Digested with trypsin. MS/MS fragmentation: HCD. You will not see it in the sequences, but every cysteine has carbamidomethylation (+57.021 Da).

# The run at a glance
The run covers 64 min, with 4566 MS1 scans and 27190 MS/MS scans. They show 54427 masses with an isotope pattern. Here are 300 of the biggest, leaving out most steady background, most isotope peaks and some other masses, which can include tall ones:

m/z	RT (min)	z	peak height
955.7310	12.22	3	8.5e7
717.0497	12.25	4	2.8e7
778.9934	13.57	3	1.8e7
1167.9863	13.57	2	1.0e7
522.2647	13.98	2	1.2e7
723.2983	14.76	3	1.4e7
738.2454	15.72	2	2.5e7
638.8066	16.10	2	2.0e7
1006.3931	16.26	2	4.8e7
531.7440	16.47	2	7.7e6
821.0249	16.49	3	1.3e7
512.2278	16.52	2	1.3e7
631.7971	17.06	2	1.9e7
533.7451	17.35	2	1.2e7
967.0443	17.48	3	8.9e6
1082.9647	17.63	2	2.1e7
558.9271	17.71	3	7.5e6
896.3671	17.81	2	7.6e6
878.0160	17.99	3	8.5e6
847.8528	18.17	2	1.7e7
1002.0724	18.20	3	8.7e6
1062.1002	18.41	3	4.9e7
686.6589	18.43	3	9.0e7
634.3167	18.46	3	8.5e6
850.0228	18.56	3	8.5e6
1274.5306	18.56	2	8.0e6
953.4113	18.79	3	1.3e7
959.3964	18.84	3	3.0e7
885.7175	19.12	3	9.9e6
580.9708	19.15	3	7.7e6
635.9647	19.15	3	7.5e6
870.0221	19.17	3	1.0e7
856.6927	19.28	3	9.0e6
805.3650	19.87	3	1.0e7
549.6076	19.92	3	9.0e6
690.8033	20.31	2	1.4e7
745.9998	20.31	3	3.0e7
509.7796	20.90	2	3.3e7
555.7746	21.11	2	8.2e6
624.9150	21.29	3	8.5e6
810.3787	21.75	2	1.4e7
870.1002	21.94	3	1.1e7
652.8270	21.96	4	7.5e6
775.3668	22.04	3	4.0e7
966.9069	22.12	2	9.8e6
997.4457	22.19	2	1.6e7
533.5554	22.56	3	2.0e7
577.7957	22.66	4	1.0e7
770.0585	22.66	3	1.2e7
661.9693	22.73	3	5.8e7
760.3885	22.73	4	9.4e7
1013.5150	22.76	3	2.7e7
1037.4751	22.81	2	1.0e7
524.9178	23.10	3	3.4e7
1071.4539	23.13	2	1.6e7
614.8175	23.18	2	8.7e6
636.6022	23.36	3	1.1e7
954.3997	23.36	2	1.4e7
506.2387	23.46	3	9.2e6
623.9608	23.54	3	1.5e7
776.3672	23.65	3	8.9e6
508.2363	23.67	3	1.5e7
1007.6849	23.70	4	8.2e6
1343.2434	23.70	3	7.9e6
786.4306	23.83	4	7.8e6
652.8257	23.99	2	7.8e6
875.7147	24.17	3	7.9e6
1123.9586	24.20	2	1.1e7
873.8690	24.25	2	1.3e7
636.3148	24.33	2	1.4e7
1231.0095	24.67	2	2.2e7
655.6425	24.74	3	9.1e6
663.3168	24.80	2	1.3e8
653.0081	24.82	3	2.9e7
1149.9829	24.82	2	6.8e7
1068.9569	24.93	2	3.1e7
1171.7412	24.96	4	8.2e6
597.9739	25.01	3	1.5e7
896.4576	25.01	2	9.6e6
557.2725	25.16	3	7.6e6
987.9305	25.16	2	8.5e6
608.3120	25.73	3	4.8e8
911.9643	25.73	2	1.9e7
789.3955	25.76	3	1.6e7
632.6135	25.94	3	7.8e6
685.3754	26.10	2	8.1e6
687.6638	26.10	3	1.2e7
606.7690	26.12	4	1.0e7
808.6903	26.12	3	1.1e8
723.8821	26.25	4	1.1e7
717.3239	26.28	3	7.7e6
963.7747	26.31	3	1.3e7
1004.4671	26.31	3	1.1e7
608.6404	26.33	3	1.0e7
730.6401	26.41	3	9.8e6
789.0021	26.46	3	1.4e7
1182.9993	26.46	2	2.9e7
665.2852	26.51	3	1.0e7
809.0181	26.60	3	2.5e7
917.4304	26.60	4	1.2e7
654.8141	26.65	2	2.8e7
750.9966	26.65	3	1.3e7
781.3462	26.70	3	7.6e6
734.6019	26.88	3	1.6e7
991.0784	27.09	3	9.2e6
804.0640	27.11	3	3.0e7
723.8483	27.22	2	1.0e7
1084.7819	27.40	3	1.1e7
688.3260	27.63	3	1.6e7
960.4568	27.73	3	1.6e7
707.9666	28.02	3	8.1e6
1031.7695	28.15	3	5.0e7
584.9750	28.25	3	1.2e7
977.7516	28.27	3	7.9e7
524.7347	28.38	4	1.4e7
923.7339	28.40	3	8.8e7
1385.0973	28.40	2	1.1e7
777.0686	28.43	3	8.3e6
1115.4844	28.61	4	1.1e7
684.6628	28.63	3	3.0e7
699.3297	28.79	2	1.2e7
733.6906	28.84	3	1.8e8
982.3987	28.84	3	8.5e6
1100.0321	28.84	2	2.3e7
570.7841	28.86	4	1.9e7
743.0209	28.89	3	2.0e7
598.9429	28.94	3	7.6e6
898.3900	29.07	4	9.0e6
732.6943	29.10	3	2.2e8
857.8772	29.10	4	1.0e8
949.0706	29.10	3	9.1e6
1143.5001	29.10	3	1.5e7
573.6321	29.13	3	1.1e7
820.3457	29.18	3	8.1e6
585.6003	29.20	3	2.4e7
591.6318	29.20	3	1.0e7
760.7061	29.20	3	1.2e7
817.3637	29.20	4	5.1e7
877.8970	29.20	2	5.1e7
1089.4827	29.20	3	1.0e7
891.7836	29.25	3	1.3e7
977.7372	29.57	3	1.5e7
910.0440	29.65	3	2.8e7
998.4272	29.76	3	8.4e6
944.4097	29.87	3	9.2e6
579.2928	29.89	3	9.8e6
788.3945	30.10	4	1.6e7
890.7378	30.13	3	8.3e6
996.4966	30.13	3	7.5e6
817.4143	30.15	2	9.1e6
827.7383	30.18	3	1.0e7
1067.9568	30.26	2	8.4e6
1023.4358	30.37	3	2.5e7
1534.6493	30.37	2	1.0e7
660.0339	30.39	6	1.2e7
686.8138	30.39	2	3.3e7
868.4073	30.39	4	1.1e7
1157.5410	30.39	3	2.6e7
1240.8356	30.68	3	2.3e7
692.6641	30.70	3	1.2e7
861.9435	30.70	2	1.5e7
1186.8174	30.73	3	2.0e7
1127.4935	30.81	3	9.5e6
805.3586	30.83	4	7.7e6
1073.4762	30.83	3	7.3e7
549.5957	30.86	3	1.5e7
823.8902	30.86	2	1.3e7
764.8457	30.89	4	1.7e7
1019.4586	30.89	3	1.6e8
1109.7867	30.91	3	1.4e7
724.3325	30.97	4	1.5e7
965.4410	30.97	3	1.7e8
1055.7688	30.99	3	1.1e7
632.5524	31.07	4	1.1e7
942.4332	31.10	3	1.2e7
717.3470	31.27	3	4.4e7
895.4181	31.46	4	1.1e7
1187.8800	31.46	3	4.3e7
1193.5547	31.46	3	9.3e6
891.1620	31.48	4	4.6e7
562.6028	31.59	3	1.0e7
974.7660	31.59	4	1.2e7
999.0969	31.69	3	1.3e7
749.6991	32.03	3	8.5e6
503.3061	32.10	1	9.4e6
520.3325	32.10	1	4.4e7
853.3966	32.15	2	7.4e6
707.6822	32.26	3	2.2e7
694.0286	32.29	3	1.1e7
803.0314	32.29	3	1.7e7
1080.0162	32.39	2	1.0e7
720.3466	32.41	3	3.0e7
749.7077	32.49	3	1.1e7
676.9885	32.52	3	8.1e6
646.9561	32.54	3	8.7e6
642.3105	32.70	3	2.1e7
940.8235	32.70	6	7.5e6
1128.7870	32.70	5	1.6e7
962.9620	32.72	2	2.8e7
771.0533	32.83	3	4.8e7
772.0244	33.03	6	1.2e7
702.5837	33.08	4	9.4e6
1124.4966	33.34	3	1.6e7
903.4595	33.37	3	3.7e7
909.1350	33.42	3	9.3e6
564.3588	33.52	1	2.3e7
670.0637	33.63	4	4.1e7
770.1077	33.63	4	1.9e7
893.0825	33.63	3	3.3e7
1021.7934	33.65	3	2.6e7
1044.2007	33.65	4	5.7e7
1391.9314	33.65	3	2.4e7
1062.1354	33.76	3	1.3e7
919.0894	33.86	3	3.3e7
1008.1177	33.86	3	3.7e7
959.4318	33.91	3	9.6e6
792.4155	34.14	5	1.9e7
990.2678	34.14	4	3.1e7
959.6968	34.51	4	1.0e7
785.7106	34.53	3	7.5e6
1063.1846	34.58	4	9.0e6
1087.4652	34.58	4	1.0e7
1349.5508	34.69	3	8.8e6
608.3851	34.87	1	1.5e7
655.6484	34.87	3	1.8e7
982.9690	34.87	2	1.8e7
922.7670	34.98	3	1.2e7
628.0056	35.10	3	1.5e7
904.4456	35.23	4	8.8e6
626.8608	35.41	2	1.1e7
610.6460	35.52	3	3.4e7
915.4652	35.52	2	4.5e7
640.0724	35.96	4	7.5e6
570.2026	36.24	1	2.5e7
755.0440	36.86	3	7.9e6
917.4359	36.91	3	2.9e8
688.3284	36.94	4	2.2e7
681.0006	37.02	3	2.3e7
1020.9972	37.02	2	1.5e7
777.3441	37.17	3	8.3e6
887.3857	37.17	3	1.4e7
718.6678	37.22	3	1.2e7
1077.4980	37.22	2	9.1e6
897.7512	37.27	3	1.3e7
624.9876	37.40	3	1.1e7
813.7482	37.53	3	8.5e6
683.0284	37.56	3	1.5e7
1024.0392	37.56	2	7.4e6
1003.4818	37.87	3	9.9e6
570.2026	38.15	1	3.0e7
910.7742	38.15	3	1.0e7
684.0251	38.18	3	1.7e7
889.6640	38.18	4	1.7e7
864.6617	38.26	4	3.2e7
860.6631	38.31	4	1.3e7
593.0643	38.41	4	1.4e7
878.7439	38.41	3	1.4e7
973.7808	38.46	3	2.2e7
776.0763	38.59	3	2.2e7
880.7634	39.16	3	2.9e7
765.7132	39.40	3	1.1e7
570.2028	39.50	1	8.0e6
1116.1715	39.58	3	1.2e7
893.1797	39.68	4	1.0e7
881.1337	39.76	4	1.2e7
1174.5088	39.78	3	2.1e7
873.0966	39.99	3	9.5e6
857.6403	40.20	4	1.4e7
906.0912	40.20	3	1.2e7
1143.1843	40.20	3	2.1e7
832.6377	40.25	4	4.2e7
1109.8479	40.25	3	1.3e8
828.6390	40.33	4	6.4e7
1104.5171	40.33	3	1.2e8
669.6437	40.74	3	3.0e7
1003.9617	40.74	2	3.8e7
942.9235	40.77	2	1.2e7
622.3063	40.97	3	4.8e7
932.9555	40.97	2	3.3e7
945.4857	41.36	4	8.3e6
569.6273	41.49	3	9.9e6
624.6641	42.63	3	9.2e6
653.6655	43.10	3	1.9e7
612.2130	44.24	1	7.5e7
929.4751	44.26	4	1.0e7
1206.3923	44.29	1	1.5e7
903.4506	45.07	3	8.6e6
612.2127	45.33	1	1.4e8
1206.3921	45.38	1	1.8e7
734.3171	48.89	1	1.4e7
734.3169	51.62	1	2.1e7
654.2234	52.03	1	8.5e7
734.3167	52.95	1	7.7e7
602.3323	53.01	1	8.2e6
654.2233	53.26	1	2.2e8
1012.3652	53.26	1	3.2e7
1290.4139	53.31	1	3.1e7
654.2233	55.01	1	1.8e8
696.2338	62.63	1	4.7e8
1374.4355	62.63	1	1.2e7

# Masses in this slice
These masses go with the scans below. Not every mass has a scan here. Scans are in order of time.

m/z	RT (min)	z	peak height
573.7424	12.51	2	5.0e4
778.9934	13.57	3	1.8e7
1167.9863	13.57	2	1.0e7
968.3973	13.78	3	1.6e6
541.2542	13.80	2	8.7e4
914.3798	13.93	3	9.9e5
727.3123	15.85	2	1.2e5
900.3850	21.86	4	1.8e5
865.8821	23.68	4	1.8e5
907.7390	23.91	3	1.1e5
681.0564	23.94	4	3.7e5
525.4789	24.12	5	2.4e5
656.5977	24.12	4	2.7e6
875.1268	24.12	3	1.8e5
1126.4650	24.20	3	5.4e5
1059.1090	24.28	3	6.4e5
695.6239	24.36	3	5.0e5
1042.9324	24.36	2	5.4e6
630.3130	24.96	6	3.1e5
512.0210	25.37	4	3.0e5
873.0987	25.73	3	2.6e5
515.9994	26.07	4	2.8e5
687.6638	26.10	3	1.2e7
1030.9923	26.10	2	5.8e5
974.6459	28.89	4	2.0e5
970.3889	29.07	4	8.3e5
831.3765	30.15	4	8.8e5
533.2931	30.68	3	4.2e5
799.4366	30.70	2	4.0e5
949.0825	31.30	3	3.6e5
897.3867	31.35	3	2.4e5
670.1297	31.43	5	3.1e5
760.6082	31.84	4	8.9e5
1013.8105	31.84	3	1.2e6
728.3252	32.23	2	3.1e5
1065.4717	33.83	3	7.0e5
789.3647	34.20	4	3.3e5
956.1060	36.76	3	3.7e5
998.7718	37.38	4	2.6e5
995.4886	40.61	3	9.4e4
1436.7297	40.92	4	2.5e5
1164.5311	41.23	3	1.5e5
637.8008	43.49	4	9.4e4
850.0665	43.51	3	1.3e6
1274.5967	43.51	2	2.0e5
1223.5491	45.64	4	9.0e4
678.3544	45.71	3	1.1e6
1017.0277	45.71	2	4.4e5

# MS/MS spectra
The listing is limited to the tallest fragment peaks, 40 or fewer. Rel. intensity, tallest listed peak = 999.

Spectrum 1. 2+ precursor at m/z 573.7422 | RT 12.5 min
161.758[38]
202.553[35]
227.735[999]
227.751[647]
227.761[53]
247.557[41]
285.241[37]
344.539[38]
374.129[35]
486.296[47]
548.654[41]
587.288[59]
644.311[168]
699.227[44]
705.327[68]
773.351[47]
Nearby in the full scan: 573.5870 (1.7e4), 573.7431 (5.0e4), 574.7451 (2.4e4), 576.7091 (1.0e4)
Peaks accounted for: 644.311 is y8, 587.288 is y7, 773.351 is y9, 374.129 is b5
Peptide call: GSGGDEGGSGGGPR (confidence 0.60)

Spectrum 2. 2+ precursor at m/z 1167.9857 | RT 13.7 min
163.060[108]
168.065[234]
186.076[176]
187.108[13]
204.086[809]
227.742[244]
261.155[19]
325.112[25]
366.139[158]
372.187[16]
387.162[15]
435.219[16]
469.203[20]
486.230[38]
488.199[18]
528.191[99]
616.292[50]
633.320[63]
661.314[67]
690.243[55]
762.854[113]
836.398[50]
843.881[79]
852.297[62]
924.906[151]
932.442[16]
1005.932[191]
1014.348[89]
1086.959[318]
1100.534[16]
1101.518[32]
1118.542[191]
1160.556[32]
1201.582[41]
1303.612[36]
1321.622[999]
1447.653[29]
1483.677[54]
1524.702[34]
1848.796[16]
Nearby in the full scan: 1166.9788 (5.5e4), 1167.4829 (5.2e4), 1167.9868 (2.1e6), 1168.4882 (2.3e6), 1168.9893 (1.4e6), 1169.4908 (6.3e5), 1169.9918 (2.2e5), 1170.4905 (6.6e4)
Peaks accounted for: 1321.622 is Y1, 204.086 is oxonium HexNAc, 168.065 is oxonium HexNAc-2H2O, 1005.932 is Y5²⁺, 1118.542 is Y0, 186.076 is oxonium HexNAc-H2O, 366.139 is oxonium HexHexNAc, 924.906 is Y4²⁺, 762.854 is Y2²⁺, 528.191 is oxonium Hex2HexNAc, 843.881 is Y3²⁺, 661.314 is Y1²⁺, 633.320 is y6, 616.292 is y6-NH3, 486.230 is b5, 1524.702 is Y2, 469.203 is b5-NH3, 261.155 is y2, 435.219 is y4, 932.442 is y9, 1848.796 is Y4, 372.187 is b4, 387.162 is int SGQN, 187.108 is b2
Peptide call: VSGQNPTSSN[Glycan:HexNAc2Hex5]K (confidence 0.90)

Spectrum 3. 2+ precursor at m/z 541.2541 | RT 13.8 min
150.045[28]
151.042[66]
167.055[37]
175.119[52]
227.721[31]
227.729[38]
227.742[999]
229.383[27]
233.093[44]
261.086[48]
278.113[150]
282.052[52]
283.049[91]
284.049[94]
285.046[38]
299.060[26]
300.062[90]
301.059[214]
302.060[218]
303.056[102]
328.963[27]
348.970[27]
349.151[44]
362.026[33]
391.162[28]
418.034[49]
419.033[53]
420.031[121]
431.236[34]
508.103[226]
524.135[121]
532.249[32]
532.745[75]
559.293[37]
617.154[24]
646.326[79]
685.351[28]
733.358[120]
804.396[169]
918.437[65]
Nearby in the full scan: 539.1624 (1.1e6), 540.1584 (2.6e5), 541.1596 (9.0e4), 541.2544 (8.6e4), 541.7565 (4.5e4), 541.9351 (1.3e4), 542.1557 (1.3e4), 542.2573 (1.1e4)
Peaks accounted for: 804.396 is y7, 278.113 is b2, 733.358 is y6, 646.326 is y5, 532.745 is prec-NH3²⁺, 918.437 is y8, 175.119 is y1, 261.086 is b2-NH3, 349.151 is b3, 559.293 is y4, 431.236 is y3, 532.249 is prec-H2O²⁺
Peptide call: YNASSQQQR (confidence 0.99)

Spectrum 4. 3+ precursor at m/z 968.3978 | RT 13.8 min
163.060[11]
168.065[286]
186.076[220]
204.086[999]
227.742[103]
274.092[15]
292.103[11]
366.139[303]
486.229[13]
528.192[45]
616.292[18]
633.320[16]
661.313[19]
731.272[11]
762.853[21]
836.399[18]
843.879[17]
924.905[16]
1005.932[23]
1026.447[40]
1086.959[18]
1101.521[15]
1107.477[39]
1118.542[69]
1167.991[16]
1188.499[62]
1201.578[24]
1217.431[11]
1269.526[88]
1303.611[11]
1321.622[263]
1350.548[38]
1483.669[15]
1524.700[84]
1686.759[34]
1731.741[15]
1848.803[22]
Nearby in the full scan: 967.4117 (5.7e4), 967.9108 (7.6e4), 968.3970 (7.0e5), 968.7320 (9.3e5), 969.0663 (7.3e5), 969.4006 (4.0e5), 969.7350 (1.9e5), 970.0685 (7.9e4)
Peaks accounted for: none made
Peptide call: no confident match

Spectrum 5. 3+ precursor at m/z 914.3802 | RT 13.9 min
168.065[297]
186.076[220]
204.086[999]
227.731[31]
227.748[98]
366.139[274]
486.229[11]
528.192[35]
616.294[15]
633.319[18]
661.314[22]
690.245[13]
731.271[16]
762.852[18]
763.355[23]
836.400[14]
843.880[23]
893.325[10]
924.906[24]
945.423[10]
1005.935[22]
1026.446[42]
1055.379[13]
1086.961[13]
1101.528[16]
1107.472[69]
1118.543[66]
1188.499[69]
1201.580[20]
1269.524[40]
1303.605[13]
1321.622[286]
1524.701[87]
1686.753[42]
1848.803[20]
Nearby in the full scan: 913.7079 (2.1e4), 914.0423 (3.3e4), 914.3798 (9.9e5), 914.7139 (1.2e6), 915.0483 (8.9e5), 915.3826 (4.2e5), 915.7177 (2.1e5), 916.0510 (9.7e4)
Peaks accounted for: none made
Peptide call: unknown

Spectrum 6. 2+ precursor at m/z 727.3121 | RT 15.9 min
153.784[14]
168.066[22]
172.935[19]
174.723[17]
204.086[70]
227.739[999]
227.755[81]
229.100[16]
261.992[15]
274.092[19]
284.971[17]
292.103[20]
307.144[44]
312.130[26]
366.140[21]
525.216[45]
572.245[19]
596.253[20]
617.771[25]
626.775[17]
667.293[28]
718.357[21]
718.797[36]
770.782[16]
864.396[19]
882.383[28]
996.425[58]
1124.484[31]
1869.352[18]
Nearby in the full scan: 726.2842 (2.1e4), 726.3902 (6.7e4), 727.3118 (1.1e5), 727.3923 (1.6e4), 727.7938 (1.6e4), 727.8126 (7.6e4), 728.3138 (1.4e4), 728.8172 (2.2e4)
Peaks accounted for: 996.425 is y9, 525.216 is y4, 307.144 is y2, 718.797 is prec-NH3²⁺, 1124.484 is y10, 882.383 is y8, 667.293 is y6, 312.130 is b3-H2O, 617.771 is y11-H2O²⁺, 596.253 is y5, 572.245 is b5, 626.775 is y11²⁺
Peptide call: NSQQNSQAASMCK (confidence 0.99)

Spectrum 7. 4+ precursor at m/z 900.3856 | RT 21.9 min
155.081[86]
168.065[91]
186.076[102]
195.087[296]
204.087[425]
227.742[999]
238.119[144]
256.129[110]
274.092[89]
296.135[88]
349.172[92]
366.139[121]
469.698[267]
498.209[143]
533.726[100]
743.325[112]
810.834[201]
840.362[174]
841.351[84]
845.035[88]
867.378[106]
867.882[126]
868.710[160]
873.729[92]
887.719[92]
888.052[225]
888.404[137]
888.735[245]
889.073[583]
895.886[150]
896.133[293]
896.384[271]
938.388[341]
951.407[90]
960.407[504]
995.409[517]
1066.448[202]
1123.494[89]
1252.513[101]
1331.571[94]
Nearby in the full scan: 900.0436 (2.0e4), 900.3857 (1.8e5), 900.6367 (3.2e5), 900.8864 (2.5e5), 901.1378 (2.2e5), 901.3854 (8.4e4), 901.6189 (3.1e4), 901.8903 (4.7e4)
Peaks accounted for: 995.409 is y10, 960.407 is b20²⁺, 938.388 is y9, 195.087 is b2, 896.133 is prec-NH3⁴⁺, 896.384 is prec-NH3⁴⁺ M+1, 469.698 is y9²⁺, 888.052 is b29³⁺ M+1, 1066.448 is y11, 810.834 is b17²⁺, 840.362 is y18²⁺, 868.710 is b28³⁺, 895.886 is b19²⁺, 238.119 is int TGP-H2O, 498.209 is y10²⁺, 867.882 is b18²⁺ M+1, 256.129 is int TGP, 867.378 is b18²⁺, 1252.513 is y13, 533.726 is y11²⁺, 349.172 is y3, 887.719 is b29³⁺, 951.407 is b20-H2O²⁺, 1123.494 is b24²⁺, 296.135 is b3, 845.035 is b27³⁺, 155.081 is int GP
Peptide call: GHTGPSSNSDHGTEAGQIGEPGTATGEAGPSCSSASDK (confidence 0.90)

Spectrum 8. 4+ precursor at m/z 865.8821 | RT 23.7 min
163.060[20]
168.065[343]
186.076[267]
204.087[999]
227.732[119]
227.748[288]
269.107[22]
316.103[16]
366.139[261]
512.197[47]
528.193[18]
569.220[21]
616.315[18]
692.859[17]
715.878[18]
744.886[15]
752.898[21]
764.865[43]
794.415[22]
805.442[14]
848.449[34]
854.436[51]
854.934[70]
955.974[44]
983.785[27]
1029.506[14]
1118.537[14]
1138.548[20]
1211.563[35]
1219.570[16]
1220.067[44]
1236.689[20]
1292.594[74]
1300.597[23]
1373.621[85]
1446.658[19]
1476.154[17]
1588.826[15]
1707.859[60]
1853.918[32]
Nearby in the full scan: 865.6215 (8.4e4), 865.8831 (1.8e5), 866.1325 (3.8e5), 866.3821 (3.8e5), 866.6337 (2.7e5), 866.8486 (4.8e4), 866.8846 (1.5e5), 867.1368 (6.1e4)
Peaks accounted for: none made
Peptide call: no confident match

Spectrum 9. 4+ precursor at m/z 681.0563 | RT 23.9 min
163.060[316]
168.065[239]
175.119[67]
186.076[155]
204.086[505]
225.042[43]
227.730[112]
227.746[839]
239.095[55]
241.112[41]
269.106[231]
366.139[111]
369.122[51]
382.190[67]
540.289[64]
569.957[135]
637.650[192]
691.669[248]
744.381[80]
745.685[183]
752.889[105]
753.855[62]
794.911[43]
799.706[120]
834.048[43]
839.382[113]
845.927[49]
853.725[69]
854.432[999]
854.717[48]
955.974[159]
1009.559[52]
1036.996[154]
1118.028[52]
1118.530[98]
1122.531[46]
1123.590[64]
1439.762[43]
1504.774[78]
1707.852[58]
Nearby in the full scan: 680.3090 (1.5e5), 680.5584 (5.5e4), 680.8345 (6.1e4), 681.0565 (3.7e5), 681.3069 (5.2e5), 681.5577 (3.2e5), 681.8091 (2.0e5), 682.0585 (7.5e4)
Peaks accounted for: 854.432 is Y1²⁺, 204.086 is oxonium HexNAc, 691.669 is Y3³⁺, 168.065 is oxonium HexNAc-2H2O, 269.106 is b2, 637.650 is Y2³⁺, 745.685 is Y4³⁺, 955.974 is Y2²⁺, 186.076 is oxonium HexNAc-H2O, 1036.996 is Y3²⁺, 569.957 is Y1³⁺, 799.706 is Y5³⁺, 366.139 is oxonium HexHexNAc, 752.889 is Y0²⁺, 1118.530 is Y4²⁺ M+1, 1504.774 is Y0, 382.190 is b3, 175.119 is y1, 1123.590 is y10, 1707.852 is Y1, 1118.028 is Y4²⁺, 1009.559 is y9, 241.112 is a2
Peptide call: MHLN[Glycan:HexNAc2Hex5]GSNVQVLHR (confidence 0.90)

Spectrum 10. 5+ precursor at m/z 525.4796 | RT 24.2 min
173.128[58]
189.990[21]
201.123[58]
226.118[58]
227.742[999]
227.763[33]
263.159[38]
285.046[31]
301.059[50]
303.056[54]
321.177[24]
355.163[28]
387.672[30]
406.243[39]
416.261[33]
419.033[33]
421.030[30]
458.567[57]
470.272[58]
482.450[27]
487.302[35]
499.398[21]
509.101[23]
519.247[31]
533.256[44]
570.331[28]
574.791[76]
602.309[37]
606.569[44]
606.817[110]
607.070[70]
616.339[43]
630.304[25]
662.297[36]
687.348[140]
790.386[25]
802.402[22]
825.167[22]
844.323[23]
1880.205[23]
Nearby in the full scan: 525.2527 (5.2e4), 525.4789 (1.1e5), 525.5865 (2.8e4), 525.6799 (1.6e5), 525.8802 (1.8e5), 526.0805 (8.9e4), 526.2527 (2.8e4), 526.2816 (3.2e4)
Peaks accounted for: 687.348 is y13²⁺, 574.791 is y11²⁺, 201.123 is b2, 173.128 is a2, 458.567 is y13³⁺, 533.256 is y5, 662.297 is y6, 630.304 is y12-NH3²⁺, 790.386 is y7, 321.177 is y3
Peptide call: LSPQRPLTTQQPQSGTLKEPDSSK (confidence 0.90)

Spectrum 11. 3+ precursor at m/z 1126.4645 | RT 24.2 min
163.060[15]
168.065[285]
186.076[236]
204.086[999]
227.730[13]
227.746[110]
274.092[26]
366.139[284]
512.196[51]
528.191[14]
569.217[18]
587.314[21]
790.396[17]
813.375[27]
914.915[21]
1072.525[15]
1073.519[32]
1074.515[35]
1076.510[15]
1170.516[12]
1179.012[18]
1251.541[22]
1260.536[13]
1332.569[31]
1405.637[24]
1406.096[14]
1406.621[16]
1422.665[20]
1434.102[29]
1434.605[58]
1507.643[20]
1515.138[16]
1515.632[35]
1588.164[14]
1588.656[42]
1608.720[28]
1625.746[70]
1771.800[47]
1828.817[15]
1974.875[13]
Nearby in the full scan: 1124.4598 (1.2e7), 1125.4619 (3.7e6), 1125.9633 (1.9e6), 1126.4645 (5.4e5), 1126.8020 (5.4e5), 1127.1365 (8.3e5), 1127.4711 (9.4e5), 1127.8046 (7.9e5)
Peaks accounted for: none made
Peptide call: not identified

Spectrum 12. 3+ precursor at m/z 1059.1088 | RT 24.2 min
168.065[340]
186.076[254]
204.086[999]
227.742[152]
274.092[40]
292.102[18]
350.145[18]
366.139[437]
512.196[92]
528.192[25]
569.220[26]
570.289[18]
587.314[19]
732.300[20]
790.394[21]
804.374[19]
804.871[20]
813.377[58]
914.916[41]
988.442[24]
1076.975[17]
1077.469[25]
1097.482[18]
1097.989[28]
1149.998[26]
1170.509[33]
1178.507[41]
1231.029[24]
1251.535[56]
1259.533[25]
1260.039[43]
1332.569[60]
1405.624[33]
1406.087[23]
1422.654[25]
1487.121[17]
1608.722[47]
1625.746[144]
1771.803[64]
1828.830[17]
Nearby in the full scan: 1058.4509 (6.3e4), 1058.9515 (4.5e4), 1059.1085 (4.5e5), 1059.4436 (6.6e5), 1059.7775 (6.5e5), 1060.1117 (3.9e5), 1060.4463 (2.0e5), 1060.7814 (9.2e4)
Peaks accounted for: none made
Peptide call: no peptide assigned

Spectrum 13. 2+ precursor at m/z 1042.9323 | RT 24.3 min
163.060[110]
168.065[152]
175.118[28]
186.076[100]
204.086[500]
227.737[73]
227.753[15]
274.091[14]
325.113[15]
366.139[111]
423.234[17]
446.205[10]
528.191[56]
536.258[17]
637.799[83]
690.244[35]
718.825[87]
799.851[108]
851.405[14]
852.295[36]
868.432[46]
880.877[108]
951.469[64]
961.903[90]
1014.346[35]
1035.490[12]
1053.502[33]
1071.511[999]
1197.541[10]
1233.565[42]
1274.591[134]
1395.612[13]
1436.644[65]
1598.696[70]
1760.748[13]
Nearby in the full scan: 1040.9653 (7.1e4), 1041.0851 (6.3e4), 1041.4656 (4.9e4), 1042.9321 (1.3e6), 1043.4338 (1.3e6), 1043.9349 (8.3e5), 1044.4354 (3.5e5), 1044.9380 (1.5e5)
Peaks accounted for: 1071.511 is Y1, 204.086 is oxonium HexNAc, 168.065 is oxonium HexNAc-2H2O, 1274.591 is Y2, 366.139 is oxonium HexHexNAc, 880.877 is Y5²⁺, 799.851 is Y4²⁺, 186.076 is oxonium HexNAc-H2O, 718.825 is Y3²⁺, 637.799 is Y2²⁺, 1598.696 is Y4, 1436.644 is Y3, 528.191 is oxonium Hex2HexNAc, 868.432 is Y0, 175.118 is y1, 536.258 is Y1²⁺, 423.234 is y3, 1760.748 is Y5, 446.205 is b4
Peptide call: MSN[Glycan:HexNAc2Hex5]ITFR (confidence 0.90)

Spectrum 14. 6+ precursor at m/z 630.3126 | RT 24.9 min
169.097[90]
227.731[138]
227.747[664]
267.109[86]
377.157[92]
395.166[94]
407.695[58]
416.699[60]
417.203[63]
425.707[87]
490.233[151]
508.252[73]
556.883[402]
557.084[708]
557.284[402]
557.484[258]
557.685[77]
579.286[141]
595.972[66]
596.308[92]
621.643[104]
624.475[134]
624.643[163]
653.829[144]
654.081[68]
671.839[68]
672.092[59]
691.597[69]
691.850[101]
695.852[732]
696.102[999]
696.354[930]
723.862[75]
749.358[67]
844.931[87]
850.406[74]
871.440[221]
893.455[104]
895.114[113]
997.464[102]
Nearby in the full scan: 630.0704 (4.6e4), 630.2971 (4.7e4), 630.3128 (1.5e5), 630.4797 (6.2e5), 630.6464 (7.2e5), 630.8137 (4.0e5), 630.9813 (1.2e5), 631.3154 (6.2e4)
Peaks accounted for: 871.440 is y25³⁺, 490.233 is b4-H2O, 579.286 is b5, 895.114 is y26³⁺, 893.455 is y17²⁺, 997.464 is b9, 395.166 is b3, 596.308 is y17³⁺ M+1, 377.157 is b3-H2O, 425.707 is b8-H2O²⁺, 844.931 is y16²⁺, 267.109 is b2, 850.406 is b8-H2O, 508.252 is b4, 749.358 is b7-H2O, 595.972 is y17³⁺
Peptide call: EHQLASTTEPASSSRPPSQPPVPRPEHCEGAAAGLK (confidence 0.90)

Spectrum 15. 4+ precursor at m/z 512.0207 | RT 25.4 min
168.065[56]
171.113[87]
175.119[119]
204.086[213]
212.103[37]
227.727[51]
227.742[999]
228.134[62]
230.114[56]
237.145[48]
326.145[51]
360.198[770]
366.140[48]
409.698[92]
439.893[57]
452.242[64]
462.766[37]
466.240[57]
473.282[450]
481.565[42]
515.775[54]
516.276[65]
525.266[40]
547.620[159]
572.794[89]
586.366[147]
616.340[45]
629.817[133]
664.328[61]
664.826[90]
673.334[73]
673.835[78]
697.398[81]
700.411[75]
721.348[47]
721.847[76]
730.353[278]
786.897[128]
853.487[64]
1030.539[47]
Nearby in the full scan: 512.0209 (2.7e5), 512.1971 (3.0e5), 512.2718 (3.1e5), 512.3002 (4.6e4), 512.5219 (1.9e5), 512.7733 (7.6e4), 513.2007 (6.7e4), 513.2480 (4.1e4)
Peaks accounted for: 360.198 is y3, 473.282 is y4, 730.353 is b14²⁺, 586.366 is y5, 629.817 is b12²⁺, 786.897 is b15²⁺, 175.119 is y1, 409.698 is b8²⁺, 664.826 is b13-NH3²⁺, 572.794 is b11²⁺, 171.113 is int IG, 673.835 is b13²⁺ M+1, 721.847 is b14-NH3²⁺, 700.411 is y6, 673.334 is b13²⁺, 516.276 is b10²⁺ M+1, 228.134 is int NI, 664.328 is b13-H2O²⁺, 466.240 is b9²⁺, 230.114 is b3, 515.775 is b10²⁺, 237.145 is y4²⁺, 1030.539 is b10, 721.348 is b14-H2O²⁺, 212.103 is b3-H2O
Peptide call: GATLSHHNIVNNSNLIGQR (confidence 0.99)

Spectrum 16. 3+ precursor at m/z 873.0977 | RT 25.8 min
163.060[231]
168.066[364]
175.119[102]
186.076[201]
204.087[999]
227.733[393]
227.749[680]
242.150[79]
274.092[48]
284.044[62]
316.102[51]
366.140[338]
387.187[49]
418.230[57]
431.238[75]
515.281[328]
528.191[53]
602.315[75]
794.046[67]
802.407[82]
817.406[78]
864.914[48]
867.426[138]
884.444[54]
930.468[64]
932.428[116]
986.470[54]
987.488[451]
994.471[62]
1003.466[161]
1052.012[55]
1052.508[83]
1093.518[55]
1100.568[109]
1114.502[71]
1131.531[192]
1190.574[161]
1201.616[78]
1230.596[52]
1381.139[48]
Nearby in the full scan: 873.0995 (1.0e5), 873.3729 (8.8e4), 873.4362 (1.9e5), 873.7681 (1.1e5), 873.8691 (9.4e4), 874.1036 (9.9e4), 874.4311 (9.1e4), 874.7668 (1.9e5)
Peaks accounted for: 515.281 is y5, 1131.531 is y11, 1003.466 is y10, 867.426 is prec-NH3³⁺, 932.428 is y9, 1052.508 is b20²⁺ M+1, 817.406 is y8, 602.315 is y6, 1114.502 is y11-NH3, 418.230 is y4, 1052.012 is b20²⁺, 1230.596 is y12
Peptide call: LKNPSNQVSGQSFVQADSQSPPSSK (confidence 0.90)
Likely interfering peptide: LSDDNTIGQEEIQQR, charge 2, m/z 873.42; its peaks: 175.119 is y1, 431.238 is y3, 802.407 is y6, 930.468 is y7, 987.488 is y8, 1100.568 is y9, 1201.616 is y10

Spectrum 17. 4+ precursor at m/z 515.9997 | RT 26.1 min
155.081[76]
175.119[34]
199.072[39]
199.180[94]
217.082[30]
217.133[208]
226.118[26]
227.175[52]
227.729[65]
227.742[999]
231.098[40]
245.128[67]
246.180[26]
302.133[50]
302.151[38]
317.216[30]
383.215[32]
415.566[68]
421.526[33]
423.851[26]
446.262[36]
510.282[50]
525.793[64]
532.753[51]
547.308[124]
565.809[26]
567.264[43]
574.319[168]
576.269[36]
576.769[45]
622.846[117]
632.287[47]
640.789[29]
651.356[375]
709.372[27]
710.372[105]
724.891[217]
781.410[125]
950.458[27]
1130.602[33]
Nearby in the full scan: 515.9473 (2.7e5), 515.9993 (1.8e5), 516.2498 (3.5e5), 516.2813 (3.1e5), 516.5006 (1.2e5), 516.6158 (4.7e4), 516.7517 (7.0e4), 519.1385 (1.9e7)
Peaks accounted for: 781.410 is y7, 547.308 is y5, 710.372 is y6, 199.180 is a2, 227.175 is b2, 532.753 is b9²⁺, 302.133 is int TEA, 576.769 is b10²⁺ M+1, 567.264 is b10-H2O²⁺, 576.269 is b10²⁺, 446.262 is y4, 317.216 is y3, 640.789 is b11²⁺, 950.458 is b8, 246.180 is y2
Peptide call: LLEAHEEQNSEAYTEAVK (confidence 0.99)

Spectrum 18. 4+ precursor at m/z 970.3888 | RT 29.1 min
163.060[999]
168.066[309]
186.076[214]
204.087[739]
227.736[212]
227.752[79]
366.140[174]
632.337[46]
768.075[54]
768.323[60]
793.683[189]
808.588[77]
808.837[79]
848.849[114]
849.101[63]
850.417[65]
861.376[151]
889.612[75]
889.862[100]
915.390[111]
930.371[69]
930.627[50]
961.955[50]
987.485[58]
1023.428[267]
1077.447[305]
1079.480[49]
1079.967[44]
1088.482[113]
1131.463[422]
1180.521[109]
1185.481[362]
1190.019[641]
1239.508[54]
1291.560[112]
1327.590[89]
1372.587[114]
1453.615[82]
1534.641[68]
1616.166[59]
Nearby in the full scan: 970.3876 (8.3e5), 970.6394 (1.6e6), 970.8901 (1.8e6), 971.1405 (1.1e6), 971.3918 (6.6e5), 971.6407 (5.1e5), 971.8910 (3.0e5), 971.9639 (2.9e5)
Peaks accounted for: none made
Peptide call: none found

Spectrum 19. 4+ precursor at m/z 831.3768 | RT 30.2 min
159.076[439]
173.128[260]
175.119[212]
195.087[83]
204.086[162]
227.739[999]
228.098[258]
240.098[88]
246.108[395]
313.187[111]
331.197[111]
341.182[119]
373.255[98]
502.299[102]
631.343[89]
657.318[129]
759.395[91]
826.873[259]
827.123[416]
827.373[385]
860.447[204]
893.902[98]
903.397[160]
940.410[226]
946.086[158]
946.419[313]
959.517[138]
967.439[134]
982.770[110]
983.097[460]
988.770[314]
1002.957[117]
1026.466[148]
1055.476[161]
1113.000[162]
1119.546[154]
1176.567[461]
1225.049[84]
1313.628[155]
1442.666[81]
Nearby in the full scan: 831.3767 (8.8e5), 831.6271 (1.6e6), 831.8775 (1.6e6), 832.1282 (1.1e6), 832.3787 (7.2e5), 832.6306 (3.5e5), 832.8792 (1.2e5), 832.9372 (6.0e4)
Peaks accounted for: 1176.567 is y10, 159.076 is b2, 827.123 is prec-NH3⁴⁺, 246.108 is b3, 827.373 is prec-NH3⁴⁺ M+1, 988.770 is y25³⁺, 946.419 is y24³⁺ M+1, 826.873 is prec-H2O⁴⁺, 228.098 is b3-H2O, 175.119 is y1, 860.447 is y7, 1113.000 is y19²⁺, 1055.476 is y27³⁺, 903.397 is y23³⁺, 946.086 is y24³⁺, 1313.628 is y11, 1119.546 is y9, 1026.466 is y26³⁺, 959.517 is y8, 967.439 is y16²⁺, 657.318 is y11²⁺, 341.182 is b4-H2O, 1002.957 is y17²⁺, 502.299 is y4, 373.255 is y3, 893.902 is y15²⁺, 759.395 is y6, 631.343 is y5, 1225.049 is y21²⁺, 195.087 is int HG, 1442.666 is y12
Peptide call: TGSIQQCVSHGYAFSQEEHGCVTQEEVVR (confidence 0.99)

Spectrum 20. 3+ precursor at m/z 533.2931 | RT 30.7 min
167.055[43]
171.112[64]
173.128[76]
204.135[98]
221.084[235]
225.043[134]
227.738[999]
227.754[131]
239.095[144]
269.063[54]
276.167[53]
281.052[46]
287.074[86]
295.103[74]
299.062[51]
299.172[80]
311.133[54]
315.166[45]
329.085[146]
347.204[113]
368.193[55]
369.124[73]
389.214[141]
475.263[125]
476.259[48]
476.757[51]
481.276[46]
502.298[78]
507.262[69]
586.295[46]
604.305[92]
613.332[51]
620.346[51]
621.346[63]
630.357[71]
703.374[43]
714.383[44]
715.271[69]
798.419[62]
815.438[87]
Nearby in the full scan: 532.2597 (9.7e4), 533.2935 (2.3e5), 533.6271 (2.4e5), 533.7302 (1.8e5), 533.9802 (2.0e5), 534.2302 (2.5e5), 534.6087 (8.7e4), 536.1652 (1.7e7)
Peaks accounted for: 389.214 is y4, 204.135 is y2, 815.438 is y8, 299.172 is b3, 502.298 is y5, 630.357 is y6, 171.112 is b2, 368.193 is b4-H2O, 613.332 is y6-NH3, 481.276 is b5-H2O, 315.166 is y3-NH3, 714.383 is y14²⁺
Peptide call: AVQSIGNLGQQLGQGK (confidence 0.90)

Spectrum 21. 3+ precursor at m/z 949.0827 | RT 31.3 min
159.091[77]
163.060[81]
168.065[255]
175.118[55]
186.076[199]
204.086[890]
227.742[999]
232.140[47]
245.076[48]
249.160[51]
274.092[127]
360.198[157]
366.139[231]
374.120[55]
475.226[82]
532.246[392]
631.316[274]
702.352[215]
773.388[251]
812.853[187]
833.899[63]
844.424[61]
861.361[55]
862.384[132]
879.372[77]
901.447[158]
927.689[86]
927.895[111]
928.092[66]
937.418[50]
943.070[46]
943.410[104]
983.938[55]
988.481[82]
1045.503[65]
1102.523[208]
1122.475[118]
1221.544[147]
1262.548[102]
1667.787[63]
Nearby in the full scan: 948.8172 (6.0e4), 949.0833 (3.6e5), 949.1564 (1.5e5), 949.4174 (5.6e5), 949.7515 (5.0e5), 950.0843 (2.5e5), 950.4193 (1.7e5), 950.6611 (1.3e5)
Peaks accounted for: 532.246 is y5, 631.316 is y6, 773.388 is y8, 702.352 is y7, 1102.523 is y13, 812.853 is y18²⁺, 901.447 is y10, 360.198 is y3, 1221.544 is b10, 862.384 is y19²⁺, 1122.475 is b9, 943.410 is prec-NH3³⁺, 1262.548 is y14, 988.481 is y11, 475.226 is y4, 879.372 is b7, 159.091 is imm W, 1045.503 is y12, 844.424 is y9, 983.938 is y21²⁺, 861.361 is b7-H2O, 374.120 is int DEE, 175.118 is y1, 249.160 is a2, 245.076 is int DE, 232.140 is y2, 943.070 is prec-H2O³⁺
Peptide call: LYDEETQGWVSSSTCGGSGAAAVGDQGR (confidence 0.99)

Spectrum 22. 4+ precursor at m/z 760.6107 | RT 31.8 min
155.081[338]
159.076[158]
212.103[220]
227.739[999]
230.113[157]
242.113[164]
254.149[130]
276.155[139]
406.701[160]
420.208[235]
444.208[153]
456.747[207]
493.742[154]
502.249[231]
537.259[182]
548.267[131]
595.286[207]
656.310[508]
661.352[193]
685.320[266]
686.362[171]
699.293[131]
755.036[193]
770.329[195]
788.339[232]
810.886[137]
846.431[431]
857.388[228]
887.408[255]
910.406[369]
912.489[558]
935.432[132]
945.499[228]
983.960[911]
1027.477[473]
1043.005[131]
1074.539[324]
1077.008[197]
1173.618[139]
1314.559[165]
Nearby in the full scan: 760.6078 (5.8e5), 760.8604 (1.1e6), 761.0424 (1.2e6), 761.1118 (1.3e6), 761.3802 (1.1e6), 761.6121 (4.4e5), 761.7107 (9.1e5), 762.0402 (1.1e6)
Peaks accounted for: 983.960 is y18²⁺, 656.310 is y18³⁺, 1027.477 is y19²⁺, 155.081 is int PG, 685.320 is y19³⁺, 887.408 is b10, 788.339 is b9, 502.249 is y4, 857.388 is y15²⁺, 212.103 is b3-H2O, 1077.008 is y20²⁺, 770.329 is b9-H2O, 1314.559 is y11, 242.113 is int SPG, 159.076 is b2, 230.113 is b3, 276.155 is y2, 935.432 is y17²⁺, 699.293 is b8-H2O, 254.149 is int PGV
Peptide call: ASAEGEATAVVSPGVTQAVVEEHCASPEEK (confidence 0.90)
Likely interfering peptide: EPAPCVQQPTVEVNALQTGDK, charge 3, m/z 761.04; its peaks: 420.208 is y4, 548.267 is y5, 661.352 is y6, 846.431 is y8, 910.406 is b8, 945.499 is y9, 1074.539 is y10

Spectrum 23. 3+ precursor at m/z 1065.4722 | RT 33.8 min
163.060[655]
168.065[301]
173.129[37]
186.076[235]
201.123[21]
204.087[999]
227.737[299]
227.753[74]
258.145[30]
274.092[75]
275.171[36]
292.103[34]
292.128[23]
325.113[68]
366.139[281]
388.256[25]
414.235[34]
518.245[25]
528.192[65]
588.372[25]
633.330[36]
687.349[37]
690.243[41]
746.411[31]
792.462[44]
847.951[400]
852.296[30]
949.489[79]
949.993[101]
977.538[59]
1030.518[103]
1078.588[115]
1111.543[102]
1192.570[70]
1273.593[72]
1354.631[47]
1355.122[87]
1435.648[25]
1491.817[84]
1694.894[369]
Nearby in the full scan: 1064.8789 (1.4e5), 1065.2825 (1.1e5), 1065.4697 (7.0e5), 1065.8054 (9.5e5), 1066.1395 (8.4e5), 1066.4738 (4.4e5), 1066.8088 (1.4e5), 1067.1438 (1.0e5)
Peaks accounted for: 204.087 is oxonium HexNAc, 847.951 is Y1²⁺, 1694.894 is Y1, 168.065 is oxonium HexNAc-2H2O, 366.139 is oxonium HexHexNAc, 186.076 is oxonium HexNAc-H2O, 1078.588 is y10, 1030.518 is Y3²⁺, 1111.543 is Y4²⁺, 949.993 is Y2²⁺ M+1, 1491.817 is Y0, 949.489 is Y2²⁺, 1192.570 is Y5²⁺, 528.192 is oxonium Hex2HexNAc, 977.538 is y9, 792.462 is y7, 173.129 is a2, 687.349 is Y3³⁺, 275.171 is y2, 633.330 is Y2³⁺, 414.235 is b4, 746.411 is Y0²⁺, 258.145 is y2-NH3, 588.372 is y5, 388.256 is y3, 292.128 is int GFS, 201.123 is b2
Peptide call: SINVTGQGFSLIQK plus an N-glycan near 1703 Da; its composition is open (confidence 0.90)

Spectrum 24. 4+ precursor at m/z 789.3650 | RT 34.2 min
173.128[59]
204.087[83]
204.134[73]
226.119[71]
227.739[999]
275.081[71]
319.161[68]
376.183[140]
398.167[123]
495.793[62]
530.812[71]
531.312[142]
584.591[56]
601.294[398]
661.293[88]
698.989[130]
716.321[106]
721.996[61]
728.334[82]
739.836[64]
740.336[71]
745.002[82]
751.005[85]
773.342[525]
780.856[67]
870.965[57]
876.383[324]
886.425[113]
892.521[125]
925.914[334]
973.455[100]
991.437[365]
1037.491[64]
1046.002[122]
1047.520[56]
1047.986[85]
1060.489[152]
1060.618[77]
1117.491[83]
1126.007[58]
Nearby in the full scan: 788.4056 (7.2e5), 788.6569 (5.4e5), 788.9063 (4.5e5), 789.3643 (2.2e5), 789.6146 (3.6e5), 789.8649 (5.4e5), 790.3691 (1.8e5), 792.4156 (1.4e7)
Peaks accounted for: 773.342 is y8, 601.294 is y6, 991.437 is b18²⁺, 925.914 is b17²⁺, 876.383 is b16²⁺, 1060.489 is y11, 376.183 is y4, 698.989 is b19³⁺, 398.167 is int GDPQ, 886.425 is y9, 716.321 is y7, 973.455 is y10, 661.293 is b18³⁺, 1047.986 is b19²⁺, 1117.491 is b10-NH3, 204.134 is y2, 275.081 is b2, 226.119 is int PQ, 740.336 is b13²⁺ M+1, 319.161 is y3, 739.836 is b13²⁺, 1126.007 is b21-H2O²⁺, 584.591 is b16³⁺
Peptide call: CNLGNLHTSHCLASGEVMISSLGDPQGN[Deamidated]GK (confidence 0.90)

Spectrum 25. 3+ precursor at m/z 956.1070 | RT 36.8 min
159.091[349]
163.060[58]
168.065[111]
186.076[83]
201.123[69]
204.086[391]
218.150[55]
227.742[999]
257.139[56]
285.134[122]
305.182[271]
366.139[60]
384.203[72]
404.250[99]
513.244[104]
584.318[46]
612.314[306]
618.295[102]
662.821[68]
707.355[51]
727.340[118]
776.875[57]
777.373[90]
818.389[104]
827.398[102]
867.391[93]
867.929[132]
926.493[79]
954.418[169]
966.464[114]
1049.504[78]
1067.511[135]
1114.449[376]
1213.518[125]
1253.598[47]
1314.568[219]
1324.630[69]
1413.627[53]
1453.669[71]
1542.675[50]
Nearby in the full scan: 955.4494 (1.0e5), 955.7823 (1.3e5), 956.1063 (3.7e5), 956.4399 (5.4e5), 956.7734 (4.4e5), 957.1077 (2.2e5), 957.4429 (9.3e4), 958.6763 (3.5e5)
Peaks accounted for: 1114.449 is y10, 159.091 is imm W, 612.314 is b5, 305.182 is y3, 1314.568 is y12, 954.418 is y9, 1067.511 is b10, 867.929 is b16-H2O²⁺, 1213.518 is y11, 285.134 is b2, 727.340 is b13²⁺, 966.464 is b9, 513.244 is b4, 818.389 is b15-H2O²⁺, 827.398 is b15²⁺, 618.295 is b11-H2O²⁺, 404.250 is y4, 867.391 is y8, 777.373 is b14²⁺ M+1, 1049.504 is b10-H2O, 384.203 is b3, 1453.669 is b13, 201.123 is y2-NH3, 1324.630 is b12, 662.821 is b12²⁺, 776.875 is b14²⁺, 257.139 is a2, 218.150 is y2, 1413.627 is y13, 707.355 is y7, 1542.675 is y14, 1253.598 is b11, 584.318 is a5
Peptide call: HFVEVPEGATWAEVTVCSCSSEVSAK (confidence 0.99)

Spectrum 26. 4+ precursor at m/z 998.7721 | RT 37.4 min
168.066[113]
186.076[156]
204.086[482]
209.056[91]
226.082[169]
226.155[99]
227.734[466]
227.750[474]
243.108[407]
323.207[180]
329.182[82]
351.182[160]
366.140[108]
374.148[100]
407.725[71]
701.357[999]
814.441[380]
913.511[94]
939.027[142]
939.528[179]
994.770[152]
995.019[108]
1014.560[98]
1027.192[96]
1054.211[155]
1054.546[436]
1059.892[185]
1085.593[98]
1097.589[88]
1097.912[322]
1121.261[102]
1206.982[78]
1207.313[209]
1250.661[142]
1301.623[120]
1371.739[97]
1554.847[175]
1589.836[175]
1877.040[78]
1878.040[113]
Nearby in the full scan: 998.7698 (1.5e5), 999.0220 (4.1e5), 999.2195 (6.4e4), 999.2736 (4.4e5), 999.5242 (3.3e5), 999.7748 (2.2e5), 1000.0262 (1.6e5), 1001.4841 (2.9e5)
Peaks accounted for: 701.357 is y7, 243.108 is b2, 814.441 is y8, 1097.912 is b32³⁺, 1207.313 is y36³⁺ M+1, 1059.892 is y31³⁺, 323.207 is int PPK, 939.528 is y19²⁺ M+1, 1589.836 is b31²⁺, 1554.847 is y16, 226.082 is b2-NH3, 351.182 is y7²⁺, 939.027 is y19²⁺, 1250.661 is y37³⁺, 1878.040 is y19 M+1, 1121.261 is y33³⁺, 374.148 is b3, 226.155 is int PK, 1085.593 is y11, 1014.560 is y10, 1371.739 is y27²⁺, 1027.192 is b30³⁺, 913.511 is y9, 1097.589 is y32³⁺, 329.182 is int GSLA, 1877.040 is y19, 1206.982 is y36³⁺, 407.725 is y8²⁺
Peptide call: NQMGSLAIPNSHPAINENVQPPKPSSVVATVLPGPSSTR (confidence 0.90)

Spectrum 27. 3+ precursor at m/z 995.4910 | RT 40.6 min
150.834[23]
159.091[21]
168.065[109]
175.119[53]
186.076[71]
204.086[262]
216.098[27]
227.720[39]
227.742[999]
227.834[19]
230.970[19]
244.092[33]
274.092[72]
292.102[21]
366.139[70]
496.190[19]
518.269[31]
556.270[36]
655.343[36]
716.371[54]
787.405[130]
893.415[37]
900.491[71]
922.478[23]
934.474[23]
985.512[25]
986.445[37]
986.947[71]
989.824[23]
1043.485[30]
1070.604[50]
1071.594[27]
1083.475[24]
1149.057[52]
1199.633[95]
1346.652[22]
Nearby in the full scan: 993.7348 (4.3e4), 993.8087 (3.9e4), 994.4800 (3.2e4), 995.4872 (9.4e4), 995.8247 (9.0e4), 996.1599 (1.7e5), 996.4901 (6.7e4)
Peaks accounted for: 787.405 is y7, 1199.633 is y11, 900.491 is y8, 716.371 is y6, 175.119 is y1, 1070.604 is y10, 655.343 is b6, 556.270 is b5, 989.824 is prec-NH3³⁺
Peptide call: ALQDQVSSQSADAQEQVEGLLAENNALR (confidence 0.90)

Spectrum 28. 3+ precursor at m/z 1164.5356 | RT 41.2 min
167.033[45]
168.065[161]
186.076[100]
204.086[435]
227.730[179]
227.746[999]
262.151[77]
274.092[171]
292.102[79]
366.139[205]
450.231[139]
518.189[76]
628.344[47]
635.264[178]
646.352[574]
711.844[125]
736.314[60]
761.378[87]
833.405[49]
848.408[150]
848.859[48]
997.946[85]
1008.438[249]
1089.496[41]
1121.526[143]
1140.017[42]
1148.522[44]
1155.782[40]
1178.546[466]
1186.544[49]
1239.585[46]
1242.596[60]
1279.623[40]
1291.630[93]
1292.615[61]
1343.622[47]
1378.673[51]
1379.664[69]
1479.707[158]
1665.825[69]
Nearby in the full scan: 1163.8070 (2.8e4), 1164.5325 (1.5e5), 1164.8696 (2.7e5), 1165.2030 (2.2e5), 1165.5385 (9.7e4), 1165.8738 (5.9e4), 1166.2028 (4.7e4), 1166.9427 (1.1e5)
Peaks accounted for: 646.352 is y6, 1178.546 is y11, 1008.438 is y9, 635.264 is b6, 1479.707 is y14, 848.408 is y8, 1121.526 is y10, 450.231 is y4, 1291.630 is y12, 761.378 is y7, 262.151 is y2, 518.189 is b5-H2O, 1665.825 is y16, 736.314 is b7, 1378.673 is y13, 833.405 is y16²⁺, 628.344 is y6-H2O, 1239.585 is y24-NH3²⁺
Peptide call: GDDTFVTCTSNNSQSVLSVTSLGLCSDPVSTSR (confidence 0.90)

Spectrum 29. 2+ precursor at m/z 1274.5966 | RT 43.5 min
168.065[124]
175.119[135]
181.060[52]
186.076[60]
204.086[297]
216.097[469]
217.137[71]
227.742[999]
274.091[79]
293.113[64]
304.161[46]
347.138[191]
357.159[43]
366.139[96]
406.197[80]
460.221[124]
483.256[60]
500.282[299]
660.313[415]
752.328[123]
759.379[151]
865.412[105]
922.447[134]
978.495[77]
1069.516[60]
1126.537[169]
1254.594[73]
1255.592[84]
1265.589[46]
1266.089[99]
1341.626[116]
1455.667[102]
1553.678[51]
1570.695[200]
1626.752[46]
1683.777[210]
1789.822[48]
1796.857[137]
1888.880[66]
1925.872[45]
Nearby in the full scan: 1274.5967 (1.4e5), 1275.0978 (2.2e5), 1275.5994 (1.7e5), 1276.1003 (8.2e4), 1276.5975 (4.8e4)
Peaks accounted for: 216.097 is b2, 660.313 is y5, 500.282 is y4, 1683.777 is y14, 1570.695 is y13, 347.138 is b3, 1126.537 is y9, 759.379 is y6, 1796.857 is y15, 175.119 is y1, 922.447 is y7, 460.221 is b4, 752.328 is b6, 1341.626 is y11, 865.412 is b7, 1455.667 is y12, 1266.089 is prec-NH3²⁺, 1255.592 is y10 M+1, 406.197 is int IYE, 978.495 is b8, 1254.594 is y10, 1888.880 is b16, 293.113 is int YE, 1069.516 is y8, 483.256 is y4-NH3, 1553.678 is y13-NH3, 1789.822 is b15, 1265.589 is prec-H2O²⁺, 304.161 is y2, 1626.752 is b14, 357.159 is int VCP
Peptide call: SQMIYEIIDNSQGFYVCPVER (confidence 0.99)

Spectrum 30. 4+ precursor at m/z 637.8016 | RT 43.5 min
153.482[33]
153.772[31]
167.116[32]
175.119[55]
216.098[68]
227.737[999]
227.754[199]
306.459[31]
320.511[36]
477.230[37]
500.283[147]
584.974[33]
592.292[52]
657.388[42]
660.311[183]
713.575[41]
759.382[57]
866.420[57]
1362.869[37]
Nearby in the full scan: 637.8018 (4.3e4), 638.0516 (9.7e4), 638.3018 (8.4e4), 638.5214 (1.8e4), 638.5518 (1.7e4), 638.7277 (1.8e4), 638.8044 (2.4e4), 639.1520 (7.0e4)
The same neutral mass as scan 29, in a different charge state and at about the same time. The peaks in common include scan 29's b2, y1, y4, y5 and y6.
Peaks accounted for: 660.311 is y5, 500.283 is y4, 216.098 is b2, 759.382 is y6, 175.119 is y1
Peptide call: SQMIYEIIDNSQGFYVCPVER (confidence 0.90)

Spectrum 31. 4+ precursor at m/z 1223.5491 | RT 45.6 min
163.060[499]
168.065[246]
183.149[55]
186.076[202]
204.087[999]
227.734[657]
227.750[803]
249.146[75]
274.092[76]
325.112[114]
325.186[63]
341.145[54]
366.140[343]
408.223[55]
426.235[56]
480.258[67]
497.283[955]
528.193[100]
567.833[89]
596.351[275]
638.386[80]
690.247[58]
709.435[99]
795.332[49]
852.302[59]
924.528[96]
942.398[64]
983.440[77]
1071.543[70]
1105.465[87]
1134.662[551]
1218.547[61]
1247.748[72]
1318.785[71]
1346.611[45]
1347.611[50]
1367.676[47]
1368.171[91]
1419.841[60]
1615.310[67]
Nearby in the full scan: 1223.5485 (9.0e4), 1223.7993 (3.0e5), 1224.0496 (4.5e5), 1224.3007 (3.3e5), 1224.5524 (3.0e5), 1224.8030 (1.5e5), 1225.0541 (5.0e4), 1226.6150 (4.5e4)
Peaks accounted for: none made
Peptide call: not identified

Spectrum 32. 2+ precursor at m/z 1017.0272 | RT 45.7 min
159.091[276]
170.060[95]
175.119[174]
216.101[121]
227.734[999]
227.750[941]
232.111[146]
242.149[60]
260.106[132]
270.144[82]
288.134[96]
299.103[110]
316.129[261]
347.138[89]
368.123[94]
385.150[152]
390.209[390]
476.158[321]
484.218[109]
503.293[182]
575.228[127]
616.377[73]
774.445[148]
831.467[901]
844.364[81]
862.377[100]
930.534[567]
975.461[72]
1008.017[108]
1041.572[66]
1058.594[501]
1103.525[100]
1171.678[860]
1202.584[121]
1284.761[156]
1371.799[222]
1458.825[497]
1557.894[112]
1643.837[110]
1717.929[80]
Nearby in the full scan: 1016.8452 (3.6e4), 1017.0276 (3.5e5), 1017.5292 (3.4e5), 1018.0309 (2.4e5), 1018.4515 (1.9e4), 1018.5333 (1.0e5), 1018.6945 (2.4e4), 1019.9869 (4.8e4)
Peaks accounted for: 831.467 is y9, 1171.678 is y12, 930.534 is y10, 1058.594 is y11, 1458.825 is y15, 390.209 is y4, 476.158 is b3, 159.091 is imm W, 316.129 is b2, 1371.799 is y14, 503.293 is y5, 175.119 is y1, 1284.761 is y13, 774.445 is y8, 232.111 is int CV-CO, 260.106 is int CV, 575.228 is b4, 1202.584 is b10, 1557.894 is y16, 1643.837 is b15, 1008.017 is prec-H2O²⁺, 862.377 is b7, 1103.525 is b9, 288.134 is a2, 347.138 is int CVS, 844.364 is b7-H2O, 1717.929 is y17, 616.377 is y6, 975.461 is b8, 1041.572 is y11-NH3, 242.149 is int LQ
Peptide call: WECVSSILQVGGTIIGSAR (confidence 0.99)

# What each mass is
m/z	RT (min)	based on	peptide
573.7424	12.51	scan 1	GSGGDEGGSGGGPR (uncertain)
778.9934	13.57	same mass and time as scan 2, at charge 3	VSGQNPTSSN[Glycan:HexNAc2Hex5]K
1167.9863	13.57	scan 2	VSGQNPTSSN[Glycan:HexNAc2Hex5]K
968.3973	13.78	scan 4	not assigned
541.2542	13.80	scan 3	YNASSQQQR
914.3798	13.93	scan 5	not assigned
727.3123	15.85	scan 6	NSQQNSQAASMCK
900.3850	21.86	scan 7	GHTGPSSNSDHGTEAGQIGEPGTATGEAGPSCSSASDK
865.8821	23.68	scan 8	not assigned
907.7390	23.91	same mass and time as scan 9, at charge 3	MHLN[Glycan:HexNAc2Hex5]GSNVQVLHR
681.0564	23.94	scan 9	MHLN[Glycan:HexNAc2Hex5]GSNVQVLHR
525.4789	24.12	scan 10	LSPQRPLTTQQPQSGTLKEPDSSK
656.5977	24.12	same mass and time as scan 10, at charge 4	LSPQRPLTTQQPQSGTLKEPDSSK
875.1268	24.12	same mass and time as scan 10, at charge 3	LSPQRPLTTQQPQSGTLKEPDSSK
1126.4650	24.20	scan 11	not assigned
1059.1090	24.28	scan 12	not assigned
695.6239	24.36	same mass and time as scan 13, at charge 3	MSN[Glycan:HexNAc2Hex5]ITFR
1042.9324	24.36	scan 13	MSN[Glycan:HexNAc2Hex5]ITFR
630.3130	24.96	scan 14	EHQLASTTEPASSSRPPSQPPVPRPEHCEGAAAGLK
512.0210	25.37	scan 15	GATLSHHNIVNNSNLIGQR
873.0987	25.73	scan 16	LKNPSNQVSGQSFVQADSQSPPSSK
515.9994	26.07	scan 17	LLEAHEEQNSEAYTEAVK
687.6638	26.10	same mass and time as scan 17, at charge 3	LLEAHEEQNSEAYTEAVK
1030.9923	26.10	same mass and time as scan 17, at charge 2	LLEAHEEQNSEAYTEAVK
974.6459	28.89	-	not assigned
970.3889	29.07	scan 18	not assigned
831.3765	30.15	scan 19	TGSIQQCVSHGYAFSQEEHGCVTQEEVVR
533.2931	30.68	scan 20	AVQSIGNLGQQLGQGK
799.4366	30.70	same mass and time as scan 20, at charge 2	AVQSIGNLGQQLGQGK
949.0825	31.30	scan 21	LYDEETQGWVSSSTCGGSGAAAVGDQGR
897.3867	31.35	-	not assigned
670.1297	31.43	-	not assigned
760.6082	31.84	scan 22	ASAEGEATAVVSPGVTQAVVEEHCASPEEK
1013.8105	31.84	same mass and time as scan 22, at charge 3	ASAEGEATAVVSPGVTQAVVEEHCASPEEK
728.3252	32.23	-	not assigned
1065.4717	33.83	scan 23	SINVTGQGFSLIQK, glycosylated (about 1703 Da of glycan, composition uncertain)
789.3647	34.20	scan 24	CNLGNLHTSHCLASGEVMISSLGDPQGN[Deamidated]GK
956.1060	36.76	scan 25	HFVEVPEGATWAEVTVCSCSSEVSAK
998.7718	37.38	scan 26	NQMGSLAIPNSHPAINENVQPPKPSSVVATVLPGPSSTR
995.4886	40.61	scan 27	ALQDQVSSQSADAQEQVEGLLAENNALR
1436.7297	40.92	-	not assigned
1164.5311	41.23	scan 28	GDDTFVTCTSNNSQSVLSVTSLGLCSDPVSTSR
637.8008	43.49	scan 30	SQMIYEIIDNSQGFYVCPVER
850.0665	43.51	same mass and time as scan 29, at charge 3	SQMIYEIIDNSQGFYVCPVER
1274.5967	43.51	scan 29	SQMIYEIIDNSQGFYVCPVER
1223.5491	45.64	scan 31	not assigned
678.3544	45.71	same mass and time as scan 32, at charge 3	WECVSSILQVGGTIIGSAR
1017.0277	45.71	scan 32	WECVSSILQVGGTIIGSAR